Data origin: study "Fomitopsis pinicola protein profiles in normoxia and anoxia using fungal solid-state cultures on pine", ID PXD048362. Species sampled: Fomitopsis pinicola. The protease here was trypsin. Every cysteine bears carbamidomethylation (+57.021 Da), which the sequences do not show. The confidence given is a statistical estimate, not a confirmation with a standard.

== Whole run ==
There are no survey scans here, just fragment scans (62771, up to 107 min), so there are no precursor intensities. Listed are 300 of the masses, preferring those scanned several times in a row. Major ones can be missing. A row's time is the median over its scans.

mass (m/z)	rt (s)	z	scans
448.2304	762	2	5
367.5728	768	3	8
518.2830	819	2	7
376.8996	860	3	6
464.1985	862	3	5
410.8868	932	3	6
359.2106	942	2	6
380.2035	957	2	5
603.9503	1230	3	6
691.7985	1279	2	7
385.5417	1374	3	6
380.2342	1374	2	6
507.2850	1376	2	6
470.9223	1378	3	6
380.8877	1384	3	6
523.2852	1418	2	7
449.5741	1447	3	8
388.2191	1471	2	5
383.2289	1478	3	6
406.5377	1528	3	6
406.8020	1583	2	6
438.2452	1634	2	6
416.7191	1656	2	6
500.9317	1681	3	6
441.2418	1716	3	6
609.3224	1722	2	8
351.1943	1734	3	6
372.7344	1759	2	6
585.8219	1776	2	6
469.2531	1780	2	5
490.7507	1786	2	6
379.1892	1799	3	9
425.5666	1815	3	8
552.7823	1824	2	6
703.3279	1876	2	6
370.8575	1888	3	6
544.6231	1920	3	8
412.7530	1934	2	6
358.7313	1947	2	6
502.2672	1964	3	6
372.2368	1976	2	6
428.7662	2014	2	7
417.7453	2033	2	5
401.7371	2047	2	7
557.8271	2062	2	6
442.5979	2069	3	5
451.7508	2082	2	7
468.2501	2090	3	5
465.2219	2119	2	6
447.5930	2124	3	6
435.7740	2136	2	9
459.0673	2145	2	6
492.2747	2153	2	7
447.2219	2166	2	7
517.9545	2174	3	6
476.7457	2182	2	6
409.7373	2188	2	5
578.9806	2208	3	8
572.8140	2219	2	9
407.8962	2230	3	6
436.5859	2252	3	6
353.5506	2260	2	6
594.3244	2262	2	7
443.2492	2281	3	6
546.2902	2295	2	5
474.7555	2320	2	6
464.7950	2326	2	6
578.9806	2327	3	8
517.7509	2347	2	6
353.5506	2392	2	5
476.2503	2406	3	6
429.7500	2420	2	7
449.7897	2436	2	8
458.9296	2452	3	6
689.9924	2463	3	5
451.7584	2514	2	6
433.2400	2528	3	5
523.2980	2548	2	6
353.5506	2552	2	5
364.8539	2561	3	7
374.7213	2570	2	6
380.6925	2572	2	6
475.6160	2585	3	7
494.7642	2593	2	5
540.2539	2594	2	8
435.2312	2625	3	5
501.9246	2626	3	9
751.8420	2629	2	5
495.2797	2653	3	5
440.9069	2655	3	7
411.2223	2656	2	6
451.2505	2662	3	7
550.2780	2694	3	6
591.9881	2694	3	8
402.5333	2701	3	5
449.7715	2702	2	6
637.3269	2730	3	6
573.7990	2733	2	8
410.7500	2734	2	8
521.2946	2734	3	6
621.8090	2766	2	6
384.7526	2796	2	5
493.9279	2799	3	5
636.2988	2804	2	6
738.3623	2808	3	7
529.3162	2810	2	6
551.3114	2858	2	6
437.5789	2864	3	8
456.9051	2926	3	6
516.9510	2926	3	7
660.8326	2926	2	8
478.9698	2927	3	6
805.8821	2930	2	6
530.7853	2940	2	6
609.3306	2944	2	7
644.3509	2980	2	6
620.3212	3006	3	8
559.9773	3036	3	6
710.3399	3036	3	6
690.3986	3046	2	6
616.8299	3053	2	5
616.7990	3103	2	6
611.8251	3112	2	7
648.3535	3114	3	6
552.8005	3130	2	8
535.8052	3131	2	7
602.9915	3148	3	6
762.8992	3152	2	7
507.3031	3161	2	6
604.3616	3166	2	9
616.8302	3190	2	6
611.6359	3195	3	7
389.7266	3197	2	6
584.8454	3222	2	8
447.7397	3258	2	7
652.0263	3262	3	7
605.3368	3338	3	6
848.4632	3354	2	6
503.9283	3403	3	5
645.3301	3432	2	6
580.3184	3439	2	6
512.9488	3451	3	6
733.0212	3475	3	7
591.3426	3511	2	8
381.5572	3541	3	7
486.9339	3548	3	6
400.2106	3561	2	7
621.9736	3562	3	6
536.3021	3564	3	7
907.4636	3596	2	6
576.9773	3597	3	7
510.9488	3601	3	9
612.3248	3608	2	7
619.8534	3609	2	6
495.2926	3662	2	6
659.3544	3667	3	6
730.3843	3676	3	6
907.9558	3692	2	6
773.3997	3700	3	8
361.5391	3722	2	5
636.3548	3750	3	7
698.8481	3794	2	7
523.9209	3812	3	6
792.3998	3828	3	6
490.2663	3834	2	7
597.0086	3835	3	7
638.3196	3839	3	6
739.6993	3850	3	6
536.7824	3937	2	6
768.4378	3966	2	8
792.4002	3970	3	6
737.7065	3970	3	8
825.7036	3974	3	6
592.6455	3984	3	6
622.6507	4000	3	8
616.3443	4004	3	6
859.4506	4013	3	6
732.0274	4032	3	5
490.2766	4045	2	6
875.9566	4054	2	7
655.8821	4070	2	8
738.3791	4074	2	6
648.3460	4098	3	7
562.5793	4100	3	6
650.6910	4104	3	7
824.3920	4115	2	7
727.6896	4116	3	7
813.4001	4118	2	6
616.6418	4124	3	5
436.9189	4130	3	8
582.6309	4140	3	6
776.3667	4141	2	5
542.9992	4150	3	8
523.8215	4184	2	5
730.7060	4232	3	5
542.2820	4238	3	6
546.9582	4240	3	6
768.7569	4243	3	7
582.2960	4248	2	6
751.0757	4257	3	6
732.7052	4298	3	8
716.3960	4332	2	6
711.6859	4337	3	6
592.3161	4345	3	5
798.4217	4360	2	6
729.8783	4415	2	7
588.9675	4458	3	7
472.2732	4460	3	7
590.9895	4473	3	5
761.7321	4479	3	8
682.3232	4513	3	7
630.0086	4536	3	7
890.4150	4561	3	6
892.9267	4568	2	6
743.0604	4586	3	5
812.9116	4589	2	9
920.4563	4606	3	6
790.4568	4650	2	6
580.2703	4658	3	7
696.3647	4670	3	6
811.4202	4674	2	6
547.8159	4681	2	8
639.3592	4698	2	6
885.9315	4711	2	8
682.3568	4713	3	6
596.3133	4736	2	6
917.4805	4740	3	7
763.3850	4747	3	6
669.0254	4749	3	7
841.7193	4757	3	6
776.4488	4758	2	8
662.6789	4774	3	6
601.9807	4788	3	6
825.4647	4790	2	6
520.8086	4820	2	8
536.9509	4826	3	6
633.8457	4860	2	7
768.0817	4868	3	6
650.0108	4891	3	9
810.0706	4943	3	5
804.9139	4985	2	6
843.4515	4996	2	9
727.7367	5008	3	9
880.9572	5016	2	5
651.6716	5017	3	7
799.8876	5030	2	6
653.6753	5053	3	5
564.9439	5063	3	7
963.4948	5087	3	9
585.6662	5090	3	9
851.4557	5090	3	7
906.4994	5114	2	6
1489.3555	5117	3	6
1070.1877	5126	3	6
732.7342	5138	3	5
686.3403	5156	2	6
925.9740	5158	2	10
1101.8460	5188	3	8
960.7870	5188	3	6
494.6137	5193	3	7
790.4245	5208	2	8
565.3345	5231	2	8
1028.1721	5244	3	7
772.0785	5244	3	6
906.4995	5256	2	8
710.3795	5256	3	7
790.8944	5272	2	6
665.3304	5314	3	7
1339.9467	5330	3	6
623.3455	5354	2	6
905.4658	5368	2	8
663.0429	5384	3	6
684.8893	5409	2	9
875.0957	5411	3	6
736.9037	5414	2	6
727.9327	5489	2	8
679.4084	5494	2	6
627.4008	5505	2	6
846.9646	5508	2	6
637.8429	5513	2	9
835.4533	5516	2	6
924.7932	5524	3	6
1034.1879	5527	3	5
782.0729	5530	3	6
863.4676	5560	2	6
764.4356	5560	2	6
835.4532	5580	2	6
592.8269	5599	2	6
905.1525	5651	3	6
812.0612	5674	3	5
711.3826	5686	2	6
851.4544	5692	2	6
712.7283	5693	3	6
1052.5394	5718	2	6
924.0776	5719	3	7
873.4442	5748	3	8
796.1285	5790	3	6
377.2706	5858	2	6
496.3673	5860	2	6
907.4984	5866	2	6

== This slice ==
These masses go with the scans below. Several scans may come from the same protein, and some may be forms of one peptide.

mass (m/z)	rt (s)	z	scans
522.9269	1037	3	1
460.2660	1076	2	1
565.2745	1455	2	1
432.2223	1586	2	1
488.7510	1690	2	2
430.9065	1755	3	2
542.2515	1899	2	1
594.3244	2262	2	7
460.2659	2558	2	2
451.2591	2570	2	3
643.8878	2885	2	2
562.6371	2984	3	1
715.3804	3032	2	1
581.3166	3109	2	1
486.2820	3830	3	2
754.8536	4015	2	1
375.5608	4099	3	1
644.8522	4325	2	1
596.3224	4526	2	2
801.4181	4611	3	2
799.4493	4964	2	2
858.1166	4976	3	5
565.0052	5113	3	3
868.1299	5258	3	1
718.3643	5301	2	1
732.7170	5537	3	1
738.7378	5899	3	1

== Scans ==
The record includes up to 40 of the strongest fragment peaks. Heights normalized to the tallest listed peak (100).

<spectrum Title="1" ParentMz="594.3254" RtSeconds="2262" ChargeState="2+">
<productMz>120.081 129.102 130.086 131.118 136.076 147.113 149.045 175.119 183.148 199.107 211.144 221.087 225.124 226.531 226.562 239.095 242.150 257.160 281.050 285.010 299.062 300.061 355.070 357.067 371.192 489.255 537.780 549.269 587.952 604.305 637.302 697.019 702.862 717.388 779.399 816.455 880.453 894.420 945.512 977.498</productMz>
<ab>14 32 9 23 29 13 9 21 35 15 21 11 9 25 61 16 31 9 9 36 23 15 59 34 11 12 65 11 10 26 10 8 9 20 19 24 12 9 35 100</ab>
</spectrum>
Putative IDs:
1. LQEVLGGDTVR selected as M+1 - 0.99
Source protein: Tyrosine--tRNA ligase (FOMPIDRAFT_1151043, S8DYX0, Fomitopsis schrenkii)
Annotated peaks:
175.119,y1
604.305,y6
717.388,y7
816.455,y8
242.150,b2
371.192,b3
257.160,y2-NH3
225.124,b2-NH3

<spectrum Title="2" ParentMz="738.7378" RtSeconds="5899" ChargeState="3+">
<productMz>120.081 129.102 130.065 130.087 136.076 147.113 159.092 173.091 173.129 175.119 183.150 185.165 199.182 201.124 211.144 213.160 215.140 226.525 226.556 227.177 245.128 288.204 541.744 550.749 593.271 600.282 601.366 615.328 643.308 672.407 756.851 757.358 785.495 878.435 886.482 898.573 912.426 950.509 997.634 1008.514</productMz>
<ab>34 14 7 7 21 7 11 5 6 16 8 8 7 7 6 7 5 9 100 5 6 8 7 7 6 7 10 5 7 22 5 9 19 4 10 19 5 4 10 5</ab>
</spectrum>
Putative IDs:
1. QDKEVGDGTTSVVLIAAELLR - 0.90
Source protein: T-complex protein 1 subunit alpha (FOMPIDRAFT_1021074, S8ELA9, Fomitopsis schrenkii)
Annotated peaks:
175.119,y1
288.204,y2
601.366,y5
672.407,y6
785.495,y7
898.573,y8
997.634,y9
550.749,b11-H2O++
600.282,b12-H2O++

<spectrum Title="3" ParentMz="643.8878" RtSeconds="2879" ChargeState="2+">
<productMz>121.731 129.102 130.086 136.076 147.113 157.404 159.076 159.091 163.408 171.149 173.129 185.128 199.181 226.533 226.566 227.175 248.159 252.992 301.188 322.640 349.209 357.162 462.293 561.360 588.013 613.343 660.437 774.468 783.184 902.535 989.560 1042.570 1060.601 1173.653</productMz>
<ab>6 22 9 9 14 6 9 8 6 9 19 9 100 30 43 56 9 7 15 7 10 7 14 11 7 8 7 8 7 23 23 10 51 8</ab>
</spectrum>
Putative IDs:
1. ILASGANVVLTTK - 0.99
Source protein: T-complex protein 1 subunit alpha (FOMPIDRAFT_1021074, S8ELA9, Fomitopsis schrenkii)
Annotated peaks:
147.113,y1
248.159,y2
349.209,y3
462.293,y4
561.360,y5
660.437,y6
774.468,y7
902.535,y9
989.560,y10
1060.601,y11
227.175,b2
129.102,y1-H2O
130.086,y1-NH3
199.181,a2
159.076,internal AS
185.128,internal LA

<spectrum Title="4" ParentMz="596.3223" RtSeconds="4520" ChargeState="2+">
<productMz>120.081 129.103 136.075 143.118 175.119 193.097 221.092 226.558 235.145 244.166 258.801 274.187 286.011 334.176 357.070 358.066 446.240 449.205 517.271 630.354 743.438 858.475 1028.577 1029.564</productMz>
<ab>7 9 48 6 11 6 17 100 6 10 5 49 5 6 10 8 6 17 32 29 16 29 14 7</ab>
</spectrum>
Putative IDs:
1. YGLDLLAGDVR - 0.99
Source protein: T-complex protein 1 subunit alpha (FOMPIDRAFT_1021074, S8ELA9, Fomitopsis schrenkii)
Annotated peaks:
175.119,y1
274.187,y2
446.240,y4
517.271,y5
630.354,y6
743.438,y7
858.475,y8
1028.577,y10
221.092,b2
334.176,b3
449.205,b4
193.097,a2
136.075,Y immonium

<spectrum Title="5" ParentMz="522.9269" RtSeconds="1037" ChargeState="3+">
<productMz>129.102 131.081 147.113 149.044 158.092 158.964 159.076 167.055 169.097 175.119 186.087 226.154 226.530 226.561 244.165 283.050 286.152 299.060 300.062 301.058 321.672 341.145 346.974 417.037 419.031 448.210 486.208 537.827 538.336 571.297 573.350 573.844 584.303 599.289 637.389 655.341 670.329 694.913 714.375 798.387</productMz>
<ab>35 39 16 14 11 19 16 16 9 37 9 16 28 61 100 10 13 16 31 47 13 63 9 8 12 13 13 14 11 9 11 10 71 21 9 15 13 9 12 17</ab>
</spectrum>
Putative IDs:
1. AYHNIAQNAPAGDPK - 0.99
Source protein: T-complex protein 1 subunit alpha (FOMPIDRAFT_1021074, S8ELA9, Fomitopsis schrenkii)
Annotated peaks:
147.113,y1
244.165,y2
584.303,y6
655.341,y7
486.208,b4
599.289,b5
670.329,b6
798.387,b7
129.102,y1-H2O
226.154,y2-H2O
448.210,b8-NH3++
571.297,a5
341.145,internal PAGD

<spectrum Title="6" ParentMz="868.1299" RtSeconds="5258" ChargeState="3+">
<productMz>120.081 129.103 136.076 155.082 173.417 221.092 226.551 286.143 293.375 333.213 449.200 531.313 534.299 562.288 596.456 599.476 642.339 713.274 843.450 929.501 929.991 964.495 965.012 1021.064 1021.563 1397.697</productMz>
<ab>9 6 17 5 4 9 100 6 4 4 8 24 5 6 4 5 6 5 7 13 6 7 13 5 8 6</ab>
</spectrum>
Putative IDs:
1. YGLDLLAGDVRDNVTAGVLEPTVSK - 0.90
Source protein: T-complex protein 1 subunit alpha (FOMPIDRAFT_1021074, S8ELA9, Fomitopsis schrenkii)
Annotated peaks:
333.213,y3
531.313,y5
964.495,y19++
1021.064,y20++
221.092,b2
449.200,b4
562.288,b5
129.103,y1-H2O
642.339,y6-H2O
136.076,Y immonium
1021.563,y20++ isotope

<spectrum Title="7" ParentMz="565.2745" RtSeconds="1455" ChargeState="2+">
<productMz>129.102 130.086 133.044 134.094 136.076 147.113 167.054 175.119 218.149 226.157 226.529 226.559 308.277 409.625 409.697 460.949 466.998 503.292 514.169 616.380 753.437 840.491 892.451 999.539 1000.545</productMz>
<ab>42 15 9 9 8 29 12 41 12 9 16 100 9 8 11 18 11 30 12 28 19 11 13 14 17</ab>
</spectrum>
Putative IDs:
1. [Acetyl]-SCSHISGIAR - 0.90
Source protein: Ubiquitin carboxyl-terminal hydrolase (FOMPIDRAFT_161665, S8DTB6, Fomitopsis schrenkii)
Annotated peaks:
175.119,y1
503.292,y5
616.380,y6
753.437,y7
514.169,b4
133.044,C(cam) immonium

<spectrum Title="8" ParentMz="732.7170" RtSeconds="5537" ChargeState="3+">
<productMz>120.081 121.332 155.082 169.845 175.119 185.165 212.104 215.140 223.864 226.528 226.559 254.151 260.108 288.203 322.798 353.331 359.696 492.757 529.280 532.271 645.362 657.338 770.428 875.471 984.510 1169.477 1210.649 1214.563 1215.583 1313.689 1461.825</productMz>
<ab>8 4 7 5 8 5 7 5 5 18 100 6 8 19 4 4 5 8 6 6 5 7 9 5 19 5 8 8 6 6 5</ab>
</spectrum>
Putative IDs:
1. MQLGVQILVDDPNQLEDIR - 0.99
Source protein: T-complex protein 1 subunit alpha (FOMPIDRAFT_1021074, S8ELA9, Fomitopsis schrenkii)
Annotated peaks:
175.119,y1
288.203,y2
532.271,y4
645.362,y5
984.510,y8
492.757,y8++
1214.563,y10
260.108,b2
529.280,b5
657.338,b6
770.428,b7

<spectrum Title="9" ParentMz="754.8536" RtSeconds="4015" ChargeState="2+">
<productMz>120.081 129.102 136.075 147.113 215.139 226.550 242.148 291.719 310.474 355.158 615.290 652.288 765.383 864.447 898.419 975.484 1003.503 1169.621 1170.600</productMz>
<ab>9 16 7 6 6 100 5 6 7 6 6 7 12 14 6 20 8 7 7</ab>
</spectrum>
Putative IDs:
1. TGGENWVLFNDEK - 0.90
Source protein: Ubiquitin carboxyl-terminal hydrolase (FOMPIDRAFT_161665, S8DTB6, Fomitopsis schrenkii)
Annotated peaks:
147.113,y1
652.288,y5
765.383,y6
864.447,y7
129.102,y1-H2O
120.081,F immonium

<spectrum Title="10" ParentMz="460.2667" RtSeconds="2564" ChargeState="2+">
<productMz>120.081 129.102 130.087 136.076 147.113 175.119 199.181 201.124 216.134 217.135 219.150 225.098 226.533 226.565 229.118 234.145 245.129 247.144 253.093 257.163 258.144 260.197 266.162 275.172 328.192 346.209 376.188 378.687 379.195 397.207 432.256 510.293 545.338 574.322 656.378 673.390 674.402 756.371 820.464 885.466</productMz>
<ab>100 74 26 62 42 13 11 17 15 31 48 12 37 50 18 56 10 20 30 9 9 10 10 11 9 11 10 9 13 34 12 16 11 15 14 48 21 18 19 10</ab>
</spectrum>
Putative IDs:
1. VFVDLAQK - 0.99
Source protein: T-complex protein 1 subunit alpha (FOMPIDRAFT_1021074, S8ELA9, Fomitopsis schrenkii)
Annotated peaks:
147.113,y1
275.172,y2
673.390,y6
820.464,y7
247.144,b2
346.209,b3
574.322,b5
129.102,y1-H2O
130.087,y1-NH3
257.163,y2-H2O
258.144,y2-NH3
328.192,y6-H2O++
219.150,a2
120.081,F immonium
Another precursor seems to contribute: LDHKFDLLYSK (3+, m/z 460.25): b2 229.118, y2 234.145, y3 397.207, y4 510.293, b6 756.371, y7 885.466

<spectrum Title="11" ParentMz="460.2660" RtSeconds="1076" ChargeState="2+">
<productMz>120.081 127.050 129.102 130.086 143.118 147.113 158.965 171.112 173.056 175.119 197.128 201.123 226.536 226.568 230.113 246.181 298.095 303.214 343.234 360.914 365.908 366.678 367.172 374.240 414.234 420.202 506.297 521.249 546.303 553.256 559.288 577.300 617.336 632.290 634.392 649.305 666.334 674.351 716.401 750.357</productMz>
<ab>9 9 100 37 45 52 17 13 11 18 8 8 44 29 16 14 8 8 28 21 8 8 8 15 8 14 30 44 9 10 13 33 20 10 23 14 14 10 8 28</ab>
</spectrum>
Putative IDs:
1. GDIKYPVK - 0.99
Source protein: T-complex protein 1 subunit alpha (FOMPIDRAFT_1021074, S8ELA9, Fomitopsis schrenkii)
Annotated peaks:
147.113,y1
246.181,y2
343.234,y3
506.297,y4
634.392,y5
374.240,y6++
173.056,b2
414.234,b4
577.300,b5
674.351,b6
129.102,y1-H2O
130.086,y1-NH3
559.288,b5-H2O
Another precursor seems to contribute: HCVVGIVANEKR (3+, m/z 461.25): y1 175.119, b2 298.095, y2 303.214, y4 546.303, b5 553.256, y5 617.336, y6 716.401

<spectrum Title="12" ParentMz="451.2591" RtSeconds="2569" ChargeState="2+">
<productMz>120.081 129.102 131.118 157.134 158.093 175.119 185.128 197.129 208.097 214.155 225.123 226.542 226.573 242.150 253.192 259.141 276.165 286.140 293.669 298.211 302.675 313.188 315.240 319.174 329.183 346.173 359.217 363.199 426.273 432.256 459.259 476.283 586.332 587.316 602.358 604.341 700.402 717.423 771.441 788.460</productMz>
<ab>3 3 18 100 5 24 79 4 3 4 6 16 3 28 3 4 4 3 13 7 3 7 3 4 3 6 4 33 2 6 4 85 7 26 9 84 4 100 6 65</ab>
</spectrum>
Putative IDs:
1. LADGLLSGR - 0.75
Source protein: Ubiquitin carboxyl-terminal hydrolase (FOMPIDRAFT_161665, S8DTB6, Fomitopsis schrenkii), if the peptide is right
Annotated peaks:
175.119,y1
319.174,y3
432.256,y4
602.358,y6
185.128,b2
158.093,y1-NH3
157.134,a2
286.140,internal DGL

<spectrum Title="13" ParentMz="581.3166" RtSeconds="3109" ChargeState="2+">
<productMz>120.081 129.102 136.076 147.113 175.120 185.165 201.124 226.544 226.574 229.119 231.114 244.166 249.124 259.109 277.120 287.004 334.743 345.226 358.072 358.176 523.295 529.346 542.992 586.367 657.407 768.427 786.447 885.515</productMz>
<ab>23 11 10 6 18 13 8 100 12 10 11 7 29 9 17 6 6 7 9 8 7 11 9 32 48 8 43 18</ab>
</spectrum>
Putative IDs:
1. EFVEAGAIAVR - 0.99
Source protein: T-complex protein 1 subunit alpha (FOMPIDRAFT_1021074, S8ELA9, Fomitopsis schrenkii)
Annotated peaks:
175.120,y1
345.226,y3
529.346,y5
586.367,y6
657.407,y7
786.447,y8
885.515,y9
277.120,b2
768.427,y8-H2O
259.109,b2-H2O
358.176,b3-H2O
249.124,a2
201.124,internal VE-CO
229.119,internal VE
120.081,F immonium

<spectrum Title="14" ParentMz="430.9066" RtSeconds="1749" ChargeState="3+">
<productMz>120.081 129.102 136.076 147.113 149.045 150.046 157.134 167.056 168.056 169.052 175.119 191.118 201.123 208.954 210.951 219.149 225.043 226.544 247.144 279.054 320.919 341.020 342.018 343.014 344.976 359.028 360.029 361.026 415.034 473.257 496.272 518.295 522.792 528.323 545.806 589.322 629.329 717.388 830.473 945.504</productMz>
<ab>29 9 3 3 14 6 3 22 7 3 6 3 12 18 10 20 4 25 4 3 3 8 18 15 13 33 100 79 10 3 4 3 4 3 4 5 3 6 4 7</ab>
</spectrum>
Putative IDs:
1. VFVDLAQKQDK - 0.99
Source protein: T-complex protein 1 subunit alpha (FOMPIDRAFT_1021074, S8ELA9, Fomitopsis schrenkii)
Annotated peaks:
147.113,y1
518.295,y4
717.388,y6
830.473,y7
945.504,y8
473.257,y8++
522.792,y9++
247.144,b2
129.102,y1-H2O
629.329,y5-NH3
219.149,a2
120.081,F immonium

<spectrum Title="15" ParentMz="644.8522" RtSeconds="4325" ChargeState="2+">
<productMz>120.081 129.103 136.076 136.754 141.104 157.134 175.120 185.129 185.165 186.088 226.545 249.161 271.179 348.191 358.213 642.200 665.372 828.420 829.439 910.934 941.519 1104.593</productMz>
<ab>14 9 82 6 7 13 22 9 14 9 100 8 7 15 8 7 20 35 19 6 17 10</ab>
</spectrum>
Putative IDs:
1. LAYLYVYERV - 0.90
Source protein: Ubiquitin carboxyl-terminal hydrolase (FOMPIDRAFT_161665, S8DTB6, Fomitopsis schrenkii)
Annotated peaks:
665.372,y5
828.420,y6
941.519,y7
1104.593,y8
185.129,b2
348.191,b3
157.134,a2
136.076,Y immonium

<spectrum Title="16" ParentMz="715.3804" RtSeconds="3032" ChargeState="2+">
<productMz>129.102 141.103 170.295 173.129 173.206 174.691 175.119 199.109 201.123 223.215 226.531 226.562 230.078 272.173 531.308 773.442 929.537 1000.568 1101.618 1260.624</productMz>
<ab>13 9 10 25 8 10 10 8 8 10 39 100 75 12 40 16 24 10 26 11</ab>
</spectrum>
Putative IDs:
1. DNVTAGVLEPTVSK - 0.90
Source protein: T-complex protein 1 subunit alpha (FOMPIDRAFT_1021074, S8ELA9, Fomitopsis schrenkii)
Annotated peaks:
773.442,y7
929.537,y9
1000.568,y10
1101.618,y11
230.078,b2
129.102,y1-H2O
173.129,internal VT-CO
199.109,internal PT
201.123,internal VT

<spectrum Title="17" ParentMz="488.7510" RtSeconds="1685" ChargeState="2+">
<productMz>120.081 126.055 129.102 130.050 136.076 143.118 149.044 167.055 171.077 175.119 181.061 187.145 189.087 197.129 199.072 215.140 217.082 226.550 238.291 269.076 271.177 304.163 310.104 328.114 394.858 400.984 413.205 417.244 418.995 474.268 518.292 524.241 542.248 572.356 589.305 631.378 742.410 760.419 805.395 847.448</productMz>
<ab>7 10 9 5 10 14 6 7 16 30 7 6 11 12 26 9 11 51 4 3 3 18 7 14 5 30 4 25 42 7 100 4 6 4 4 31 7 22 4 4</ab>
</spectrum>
Putative IDs:
1. ESEITLER - 0.99
Source protein: T-complex protein 1 subunit alpha (FOMPIDRAFT_1021074, S8ELA9, Fomitopsis schrenkii)
Annotated peaks:
175.119,y1
304.163,y2
417.244,y3
518.292,y4
631.378,y5
760.419,y6
847.448,y7
217.082,b2
742.410,y6-H2O
199.072,b2-H2O
328.114,b3-H2O
542.248,b5-H2O
189.087,a2
187.145,internal IT-CO
197.129,internal IT-H2O
215.140,internal IT

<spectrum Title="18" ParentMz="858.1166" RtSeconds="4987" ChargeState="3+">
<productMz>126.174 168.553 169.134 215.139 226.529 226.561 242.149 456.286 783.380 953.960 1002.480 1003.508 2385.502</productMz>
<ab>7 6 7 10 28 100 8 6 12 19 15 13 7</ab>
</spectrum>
Putative IDs:
1. TLLQLPPPFPPQAAVSDMSVHGNR - 0.60
Source protein: Enhancer of mRNA-decapping protein 4 WD40 repeat region domain-containing protein (DAEQUDRAFT_757242, A0A165Q5L8, Daedalea quercina), if the peptide is right
Annotated peaks:
783.380,y15++
953.960,y18++
1002.480,y19++
215.139,b2
456.286,b4
242.149,internal AAV

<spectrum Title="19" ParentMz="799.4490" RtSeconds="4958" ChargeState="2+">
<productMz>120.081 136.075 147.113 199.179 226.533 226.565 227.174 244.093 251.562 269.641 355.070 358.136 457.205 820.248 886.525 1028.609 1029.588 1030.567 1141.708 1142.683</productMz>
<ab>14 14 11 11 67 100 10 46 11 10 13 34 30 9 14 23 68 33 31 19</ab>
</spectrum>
Putative IDs:
1. DQNVLAAQTIANIVK - 0.90
Source protein: T-complex protein 1 subunit alpha (FOMPIDRAFT_1021074, S8ELA9, Fomitopsis schrenkii)
Annotated peaks:
147.113,y1
1028.609,y10
244.093,b2
358.136,b3
457.205,b4

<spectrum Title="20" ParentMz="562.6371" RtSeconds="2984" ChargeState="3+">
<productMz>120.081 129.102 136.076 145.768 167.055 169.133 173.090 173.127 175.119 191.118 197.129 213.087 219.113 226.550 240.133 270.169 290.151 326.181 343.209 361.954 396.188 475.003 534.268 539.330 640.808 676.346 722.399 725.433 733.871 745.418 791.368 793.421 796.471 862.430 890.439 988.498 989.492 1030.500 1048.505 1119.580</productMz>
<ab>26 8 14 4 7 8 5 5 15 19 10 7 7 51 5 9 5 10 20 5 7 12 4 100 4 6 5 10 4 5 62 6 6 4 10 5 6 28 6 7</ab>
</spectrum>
Putative IDs:
1. YRVDAADVASVPVPAR - 0.99
Source protein: Ubiquitin carboxyl-terminal hydrolase (FOMPIDRAFT_161665, S8DTB6, Fomitopsis schrenkii)
Annotated peaks:
175.119,y1
343.209,y3
539.330,y5
270.169,y5++
725.433,y7
796.471,y8
534.268,b4
676.346,b6
791.368,b7
396.188,b7++
890.439,b8
1048.505,b10
326.181,y3-NH3
1030.500,b10-H2O
169.133,internal VP-CO
197.129,internal VP
136.076,Y immonium

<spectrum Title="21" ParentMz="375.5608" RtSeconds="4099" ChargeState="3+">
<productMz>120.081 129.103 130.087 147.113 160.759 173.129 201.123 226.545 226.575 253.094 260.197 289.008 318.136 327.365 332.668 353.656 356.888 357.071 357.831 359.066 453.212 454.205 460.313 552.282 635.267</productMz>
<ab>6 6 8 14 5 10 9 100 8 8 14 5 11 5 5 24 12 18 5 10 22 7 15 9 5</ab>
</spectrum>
Putative IDs:
1. SLHDVLSILK - 0.99
Source protein: T-complex protein 1 subunit alpha (FOMPIDRAFT_1021074, S8ELA9, Fomitopsis schrenkii)
Annotated peaks:
147.113,y1
260.197,y2
460.313,y4
201.123,b2
453.212,b4
552.282,b5
129.103,y1-H2O
130.087,y1-NH3
173.129,a2

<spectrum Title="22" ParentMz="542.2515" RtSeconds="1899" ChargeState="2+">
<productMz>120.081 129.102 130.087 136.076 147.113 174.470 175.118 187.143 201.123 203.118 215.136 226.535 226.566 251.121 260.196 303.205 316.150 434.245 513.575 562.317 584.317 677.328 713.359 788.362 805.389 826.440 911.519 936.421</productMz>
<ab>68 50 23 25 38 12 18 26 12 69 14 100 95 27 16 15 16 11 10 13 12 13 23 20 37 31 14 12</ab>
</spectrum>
Putative IDs:
1. FMQDQMGVK - 0.99
Source protein: T-complex protein 1 subunit alpha (FOMPIDRAFT_1021074, S8ELA9, Fomitopsis schrenkii)
Annotated peaks:
147.113,y1
303.205,y3
434.245,y4
677.328,y6
805.389,y7
936.421,y8
129.102,y1-H2O
130.087,y1-NH3
788.362,y7-NH3
251.121,a2
120.081,F immonium

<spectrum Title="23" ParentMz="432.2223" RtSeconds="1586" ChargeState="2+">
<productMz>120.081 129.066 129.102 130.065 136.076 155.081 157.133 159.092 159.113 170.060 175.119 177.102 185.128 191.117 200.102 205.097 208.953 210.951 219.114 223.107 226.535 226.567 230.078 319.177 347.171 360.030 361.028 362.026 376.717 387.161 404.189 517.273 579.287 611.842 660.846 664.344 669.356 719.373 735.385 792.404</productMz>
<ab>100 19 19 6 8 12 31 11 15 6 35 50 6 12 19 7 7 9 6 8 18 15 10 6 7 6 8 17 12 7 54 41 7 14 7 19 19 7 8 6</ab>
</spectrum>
Putative IDs:
1. AGAFLGGDR - 0.99
Source protein: T-complex protein 1 subunit alpha (FOMPIDRAFT_1021074, S8ELA9, Fomitopsis schrenkii)
Annotated peaks:
175.119,y1
404.189,y4
664.344,y6
735.385,y7
792.404,y8
129.066,b2
200.102,b3
347.171,b4
517.273,b6
387.161,y4-NH3
319.177,a4
191.117,internal AF-CO
219.114,internal AF
230.078,internal GGD
120.081,F immonium

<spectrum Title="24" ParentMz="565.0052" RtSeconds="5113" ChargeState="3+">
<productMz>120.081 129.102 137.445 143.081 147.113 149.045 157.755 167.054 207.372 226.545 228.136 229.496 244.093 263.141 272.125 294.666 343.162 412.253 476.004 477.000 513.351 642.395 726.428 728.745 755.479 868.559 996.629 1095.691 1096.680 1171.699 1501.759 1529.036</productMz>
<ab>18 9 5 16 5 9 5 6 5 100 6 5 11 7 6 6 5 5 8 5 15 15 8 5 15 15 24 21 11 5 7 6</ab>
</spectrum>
Putative IDs:
1. AAVGDAIVQLLEPIRK - 0.99
Source protein: Tyrosine--tRNA ligase (FOMPIDRAFT_1151043, S8DYX0, Fomitopsis schrenkii)
Annotated peaks:
147.113,y1
513.351,y4
642.395,y5
755.479,y6
868.559,y7
996.629,y8
1095.691,y9
726.428,y13++
143.081,b2
129.102,y1-H2O
228.136,internal AVG
244.093,internal GDA
272.125,internal VGD
343.162,internal AVGD
412.253,internal AIVQ

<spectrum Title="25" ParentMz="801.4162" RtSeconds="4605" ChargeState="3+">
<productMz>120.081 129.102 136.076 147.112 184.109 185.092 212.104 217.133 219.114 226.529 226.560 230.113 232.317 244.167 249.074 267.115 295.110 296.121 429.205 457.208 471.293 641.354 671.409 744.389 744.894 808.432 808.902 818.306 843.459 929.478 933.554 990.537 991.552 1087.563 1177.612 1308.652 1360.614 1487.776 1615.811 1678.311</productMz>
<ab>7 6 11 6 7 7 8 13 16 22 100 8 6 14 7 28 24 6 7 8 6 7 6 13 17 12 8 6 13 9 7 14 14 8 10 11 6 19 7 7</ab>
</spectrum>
Putative IDs:
1. QTPFALEGAPEGTLFSINRPEK - 0.90
Source protein: Tyrosine--tRNA ligase (FOMPIDRAFT_1151043, S8DYX0, Fomitopsis schrenkii)
Annotated peaks:
147.112,y1
843.459,y7
990.537,y8
1487.776,y13
744.389,y13++
1615.811,y15
808.432,y15++
929.478,y17++
230.113,b2
129.102,y1-H2O
212.104,b2-H2O
457.208,b4-NH3
120.081,F immonium
744.894,y13++ isotope

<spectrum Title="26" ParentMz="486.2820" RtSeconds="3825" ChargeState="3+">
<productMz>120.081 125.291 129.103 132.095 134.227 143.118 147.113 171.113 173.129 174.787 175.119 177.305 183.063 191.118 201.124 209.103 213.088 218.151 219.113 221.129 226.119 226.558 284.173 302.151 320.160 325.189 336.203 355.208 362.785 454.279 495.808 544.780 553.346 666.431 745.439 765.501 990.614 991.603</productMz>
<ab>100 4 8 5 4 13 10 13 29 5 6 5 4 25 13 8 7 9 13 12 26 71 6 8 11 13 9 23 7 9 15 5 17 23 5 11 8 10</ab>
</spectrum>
Putative IDs:
1. FATFPQVLVVHAK - 0.99
Source protein: Ubiquitin carboxyl-terminal hydrolase (FOMPIDRAFT_161665, S8DTB6, Fomitopsis schrenkii)
Annotated peaks:
147.113,y1
218.151,y2
355.208,y3
454.279,y4
553.346,y5
666.431,y6
765.501,y7
990.614,y9
495.808,y9++
219.113,b2
320.160,b3
129.103,y1-H2O
201.124,y2-NH3
302.151,b3-H2O
191.118,a2
209.103,internal HA
226.119,internal PQ
325.189,internal PQV
336.203,internal VVH
120.081,F immonium

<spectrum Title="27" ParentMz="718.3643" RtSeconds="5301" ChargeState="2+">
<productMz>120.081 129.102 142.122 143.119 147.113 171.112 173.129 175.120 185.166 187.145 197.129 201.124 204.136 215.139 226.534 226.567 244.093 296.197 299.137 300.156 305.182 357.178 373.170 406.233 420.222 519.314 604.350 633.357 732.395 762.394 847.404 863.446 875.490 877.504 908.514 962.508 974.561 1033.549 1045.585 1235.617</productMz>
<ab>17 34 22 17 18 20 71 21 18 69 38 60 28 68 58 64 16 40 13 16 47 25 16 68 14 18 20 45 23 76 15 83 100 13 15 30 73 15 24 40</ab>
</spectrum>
Putative IDs:
1. SLSDAVMQALSSAR - 0.99
Source protein: Ubiquitin carboxyl-terminal hydrolase (FOMPIDRAFT_161665, S8DTB6, Fomitopsis schrenkii)
Annotated peaks:
175.120,y1
420.222,y4
604.350,y6
732.395,y7
863.446,y8
962.508,y9
1033.549,y10
1235.617,y12
201.124,b2
173.129,a2
373.170,internal SDAV
Another precursor seems to contribute: LTVTASSTTSGTAVIENLTTGK (3+, m/z 718.05): y1 147.113, y2 204.136, b2 215.139, y3 305.182, y4 406.233, y5 519.314, y6 633.357, y8 875.490, y9 974.561

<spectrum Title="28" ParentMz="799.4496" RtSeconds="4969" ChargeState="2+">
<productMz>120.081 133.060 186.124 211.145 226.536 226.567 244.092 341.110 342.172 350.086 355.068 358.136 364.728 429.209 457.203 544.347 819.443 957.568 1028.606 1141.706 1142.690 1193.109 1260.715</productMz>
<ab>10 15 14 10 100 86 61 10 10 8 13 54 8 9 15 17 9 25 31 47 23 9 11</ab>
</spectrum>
Same precursor as scan 19 and at about the same time. Shared peaks include that scan's b2, b3, b4 and y10.
Putative IDs:
1. DQNVLAAQTIANIVK - 0.90
Source protein: T-complex protein 1 subunit alpha (FOMPIDRAFT_1021074, S8ELA9, Fomitopsis schrenkii)
Annotated peaks:
544.347,y5
957.568,y9
1028.606,y10
1141.706,y11
244.092,b2
358.136,b3
457.203,b4
341.110,b3-NH3
429.209,a4

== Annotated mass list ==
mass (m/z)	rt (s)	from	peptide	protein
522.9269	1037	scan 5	AYHNIAQNAPAGDPK	T-complex protein 1 subunit alpha (S8ELA9)
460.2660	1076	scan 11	GDIKYPVK	T-complex protein 1 subunit alpha (S8ELA9)
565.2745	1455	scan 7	[Acetyl]-SCSHISGIAR	Ubiquitin carboxyl-terminal hydrolase (S8DTB6)
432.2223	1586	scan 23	AGAFLGGDR	T-complex protein 1 subunit alpha (S8ELA9)
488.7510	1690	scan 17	ESEITLER	T-complex protein 1 subunit alpha (S8ELA9)
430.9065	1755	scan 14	VFVDLAQKQDK	T-complex protein 1 subunit alpha (S8ELA9)
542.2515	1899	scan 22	FMQDQMGVK	T-complex protein 1 subunit alpha (S8ELA9)
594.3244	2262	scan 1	LQEVLGGDTVR selected as M+1	Tyrosine--tRNA ligase (S8DYX0)
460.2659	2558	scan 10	VFVDLAQK	T-complex protein 1 subunit alpha (S8ELA9)
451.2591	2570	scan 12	LADGLLSGR (uncertain)	Ubiquitin carboxyl-terminal hydrolase (S8DTB6), if the peptide is right
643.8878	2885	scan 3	ILASGANVVLTTK	T-complex protein 1 subunit alpha (S8ELA9)
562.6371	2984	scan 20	YRVDAADVASVPVPAR	Ubiquitin carboxyl-terminal hydrolase (S8DTB6)
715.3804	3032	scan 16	DNVTAGVLEPTVSK	T-complex protein 1 subunit alpha (S8ELA9)
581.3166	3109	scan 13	EFVEAGAIAVR	T-complex protein 1 subunit alpha (S8ELA9)
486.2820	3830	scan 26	FATFPQVLVVHAK	Ubiquitin carboxyl-terminal hydrolase (S8DTB6)
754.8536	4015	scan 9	TGGENWVLFNDEK	Ubiquitin carboxyl-terminal hydrolase (S8DTB6)
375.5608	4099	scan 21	SLHDVLSILK	T-complex protein 1 subunit alpha (S8ELA9)
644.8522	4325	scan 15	LAYLYVYERV	Ubiquitin carboxyl-terminal hydrolase (S8DTB6)
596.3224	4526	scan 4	YGLDLLAGDVR	T-complex protein 1 subunit alpha (S8ELA9)
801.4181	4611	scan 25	QTPFALEGAPEGTLFSINRPEK	Tyrosine--tRNA ligase (S8DYX0)
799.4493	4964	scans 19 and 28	DQNVLAAQTIANIVK	T-complex protein 1 subunit alpha (S8ELA9)
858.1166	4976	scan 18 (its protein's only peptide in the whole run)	TLLQLPPPFPPQAAVSDMSVHGNR (uncertain)	Enhancer of mRNA-decapping protein 4 WD40 repeat region domain-containing protein (A0A165Q5L8), if the peptide is right (rests on one peptide)
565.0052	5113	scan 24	AAVGDAIVQLLEPIRK	Tyrosine--tRNA ligase (S8DYX0)
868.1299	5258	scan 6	YGLDLLAGDVRDNVTAGVLEPTVSK	T-complex protein 1 subunit alpha (S8ELA9)
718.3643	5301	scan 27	SLSDAVMQALSSAR	Ubiquitin carboxyl-terminal hydrolase (S8DTB6)
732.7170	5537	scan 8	MQLGVQILVDDPNQLEDIR	T-complex protein 1 subunit alpha (S8ELA9)
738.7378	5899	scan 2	QDKEVGDGTTSVVLIAAELLR	T-complex protein 1 subunit alpha (S8ELA9)

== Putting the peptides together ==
- Scans 1, 24 and 25: 3 peptides of Tyrosine--tRNA ligase (FOMPIDRAFT_1151043, S8DYX0, Fomitopsis schrenkii). These scans cover residues 28-38, 308-329 and 358-373 of its 448 residues.
- Scans 2, 3, 4, 5, 6, 8, 10, 11, 13, 14, 16, 17, 19, 21, 22, 23 and 28: 16 peptides of T-complex protein 1 subunit alpha (FOMPIDRAFT_1021074, S8ELA9, Fomitopsis schrenkii). These scans cover residues 8-16, 24-38, 79-107, 136-144, 191-198, 251-269, 272-279, 283-295, 304-314, 396-405, 474-488 and 494-518 of its 554 residues.
- Scans 7, 9, 15, 20, 26 and 27: 6 peptides of Ubiquitin carboxyl-terminal hydrolase (FOMPIDRAFT_161665, S8DTB6, Fomitopsis schrenkii). These scans cover residues 2-11, 137-150, 478-493, 542-554, 770-782 and 797-806 of its 806 residues. Scan 12 may belong here too.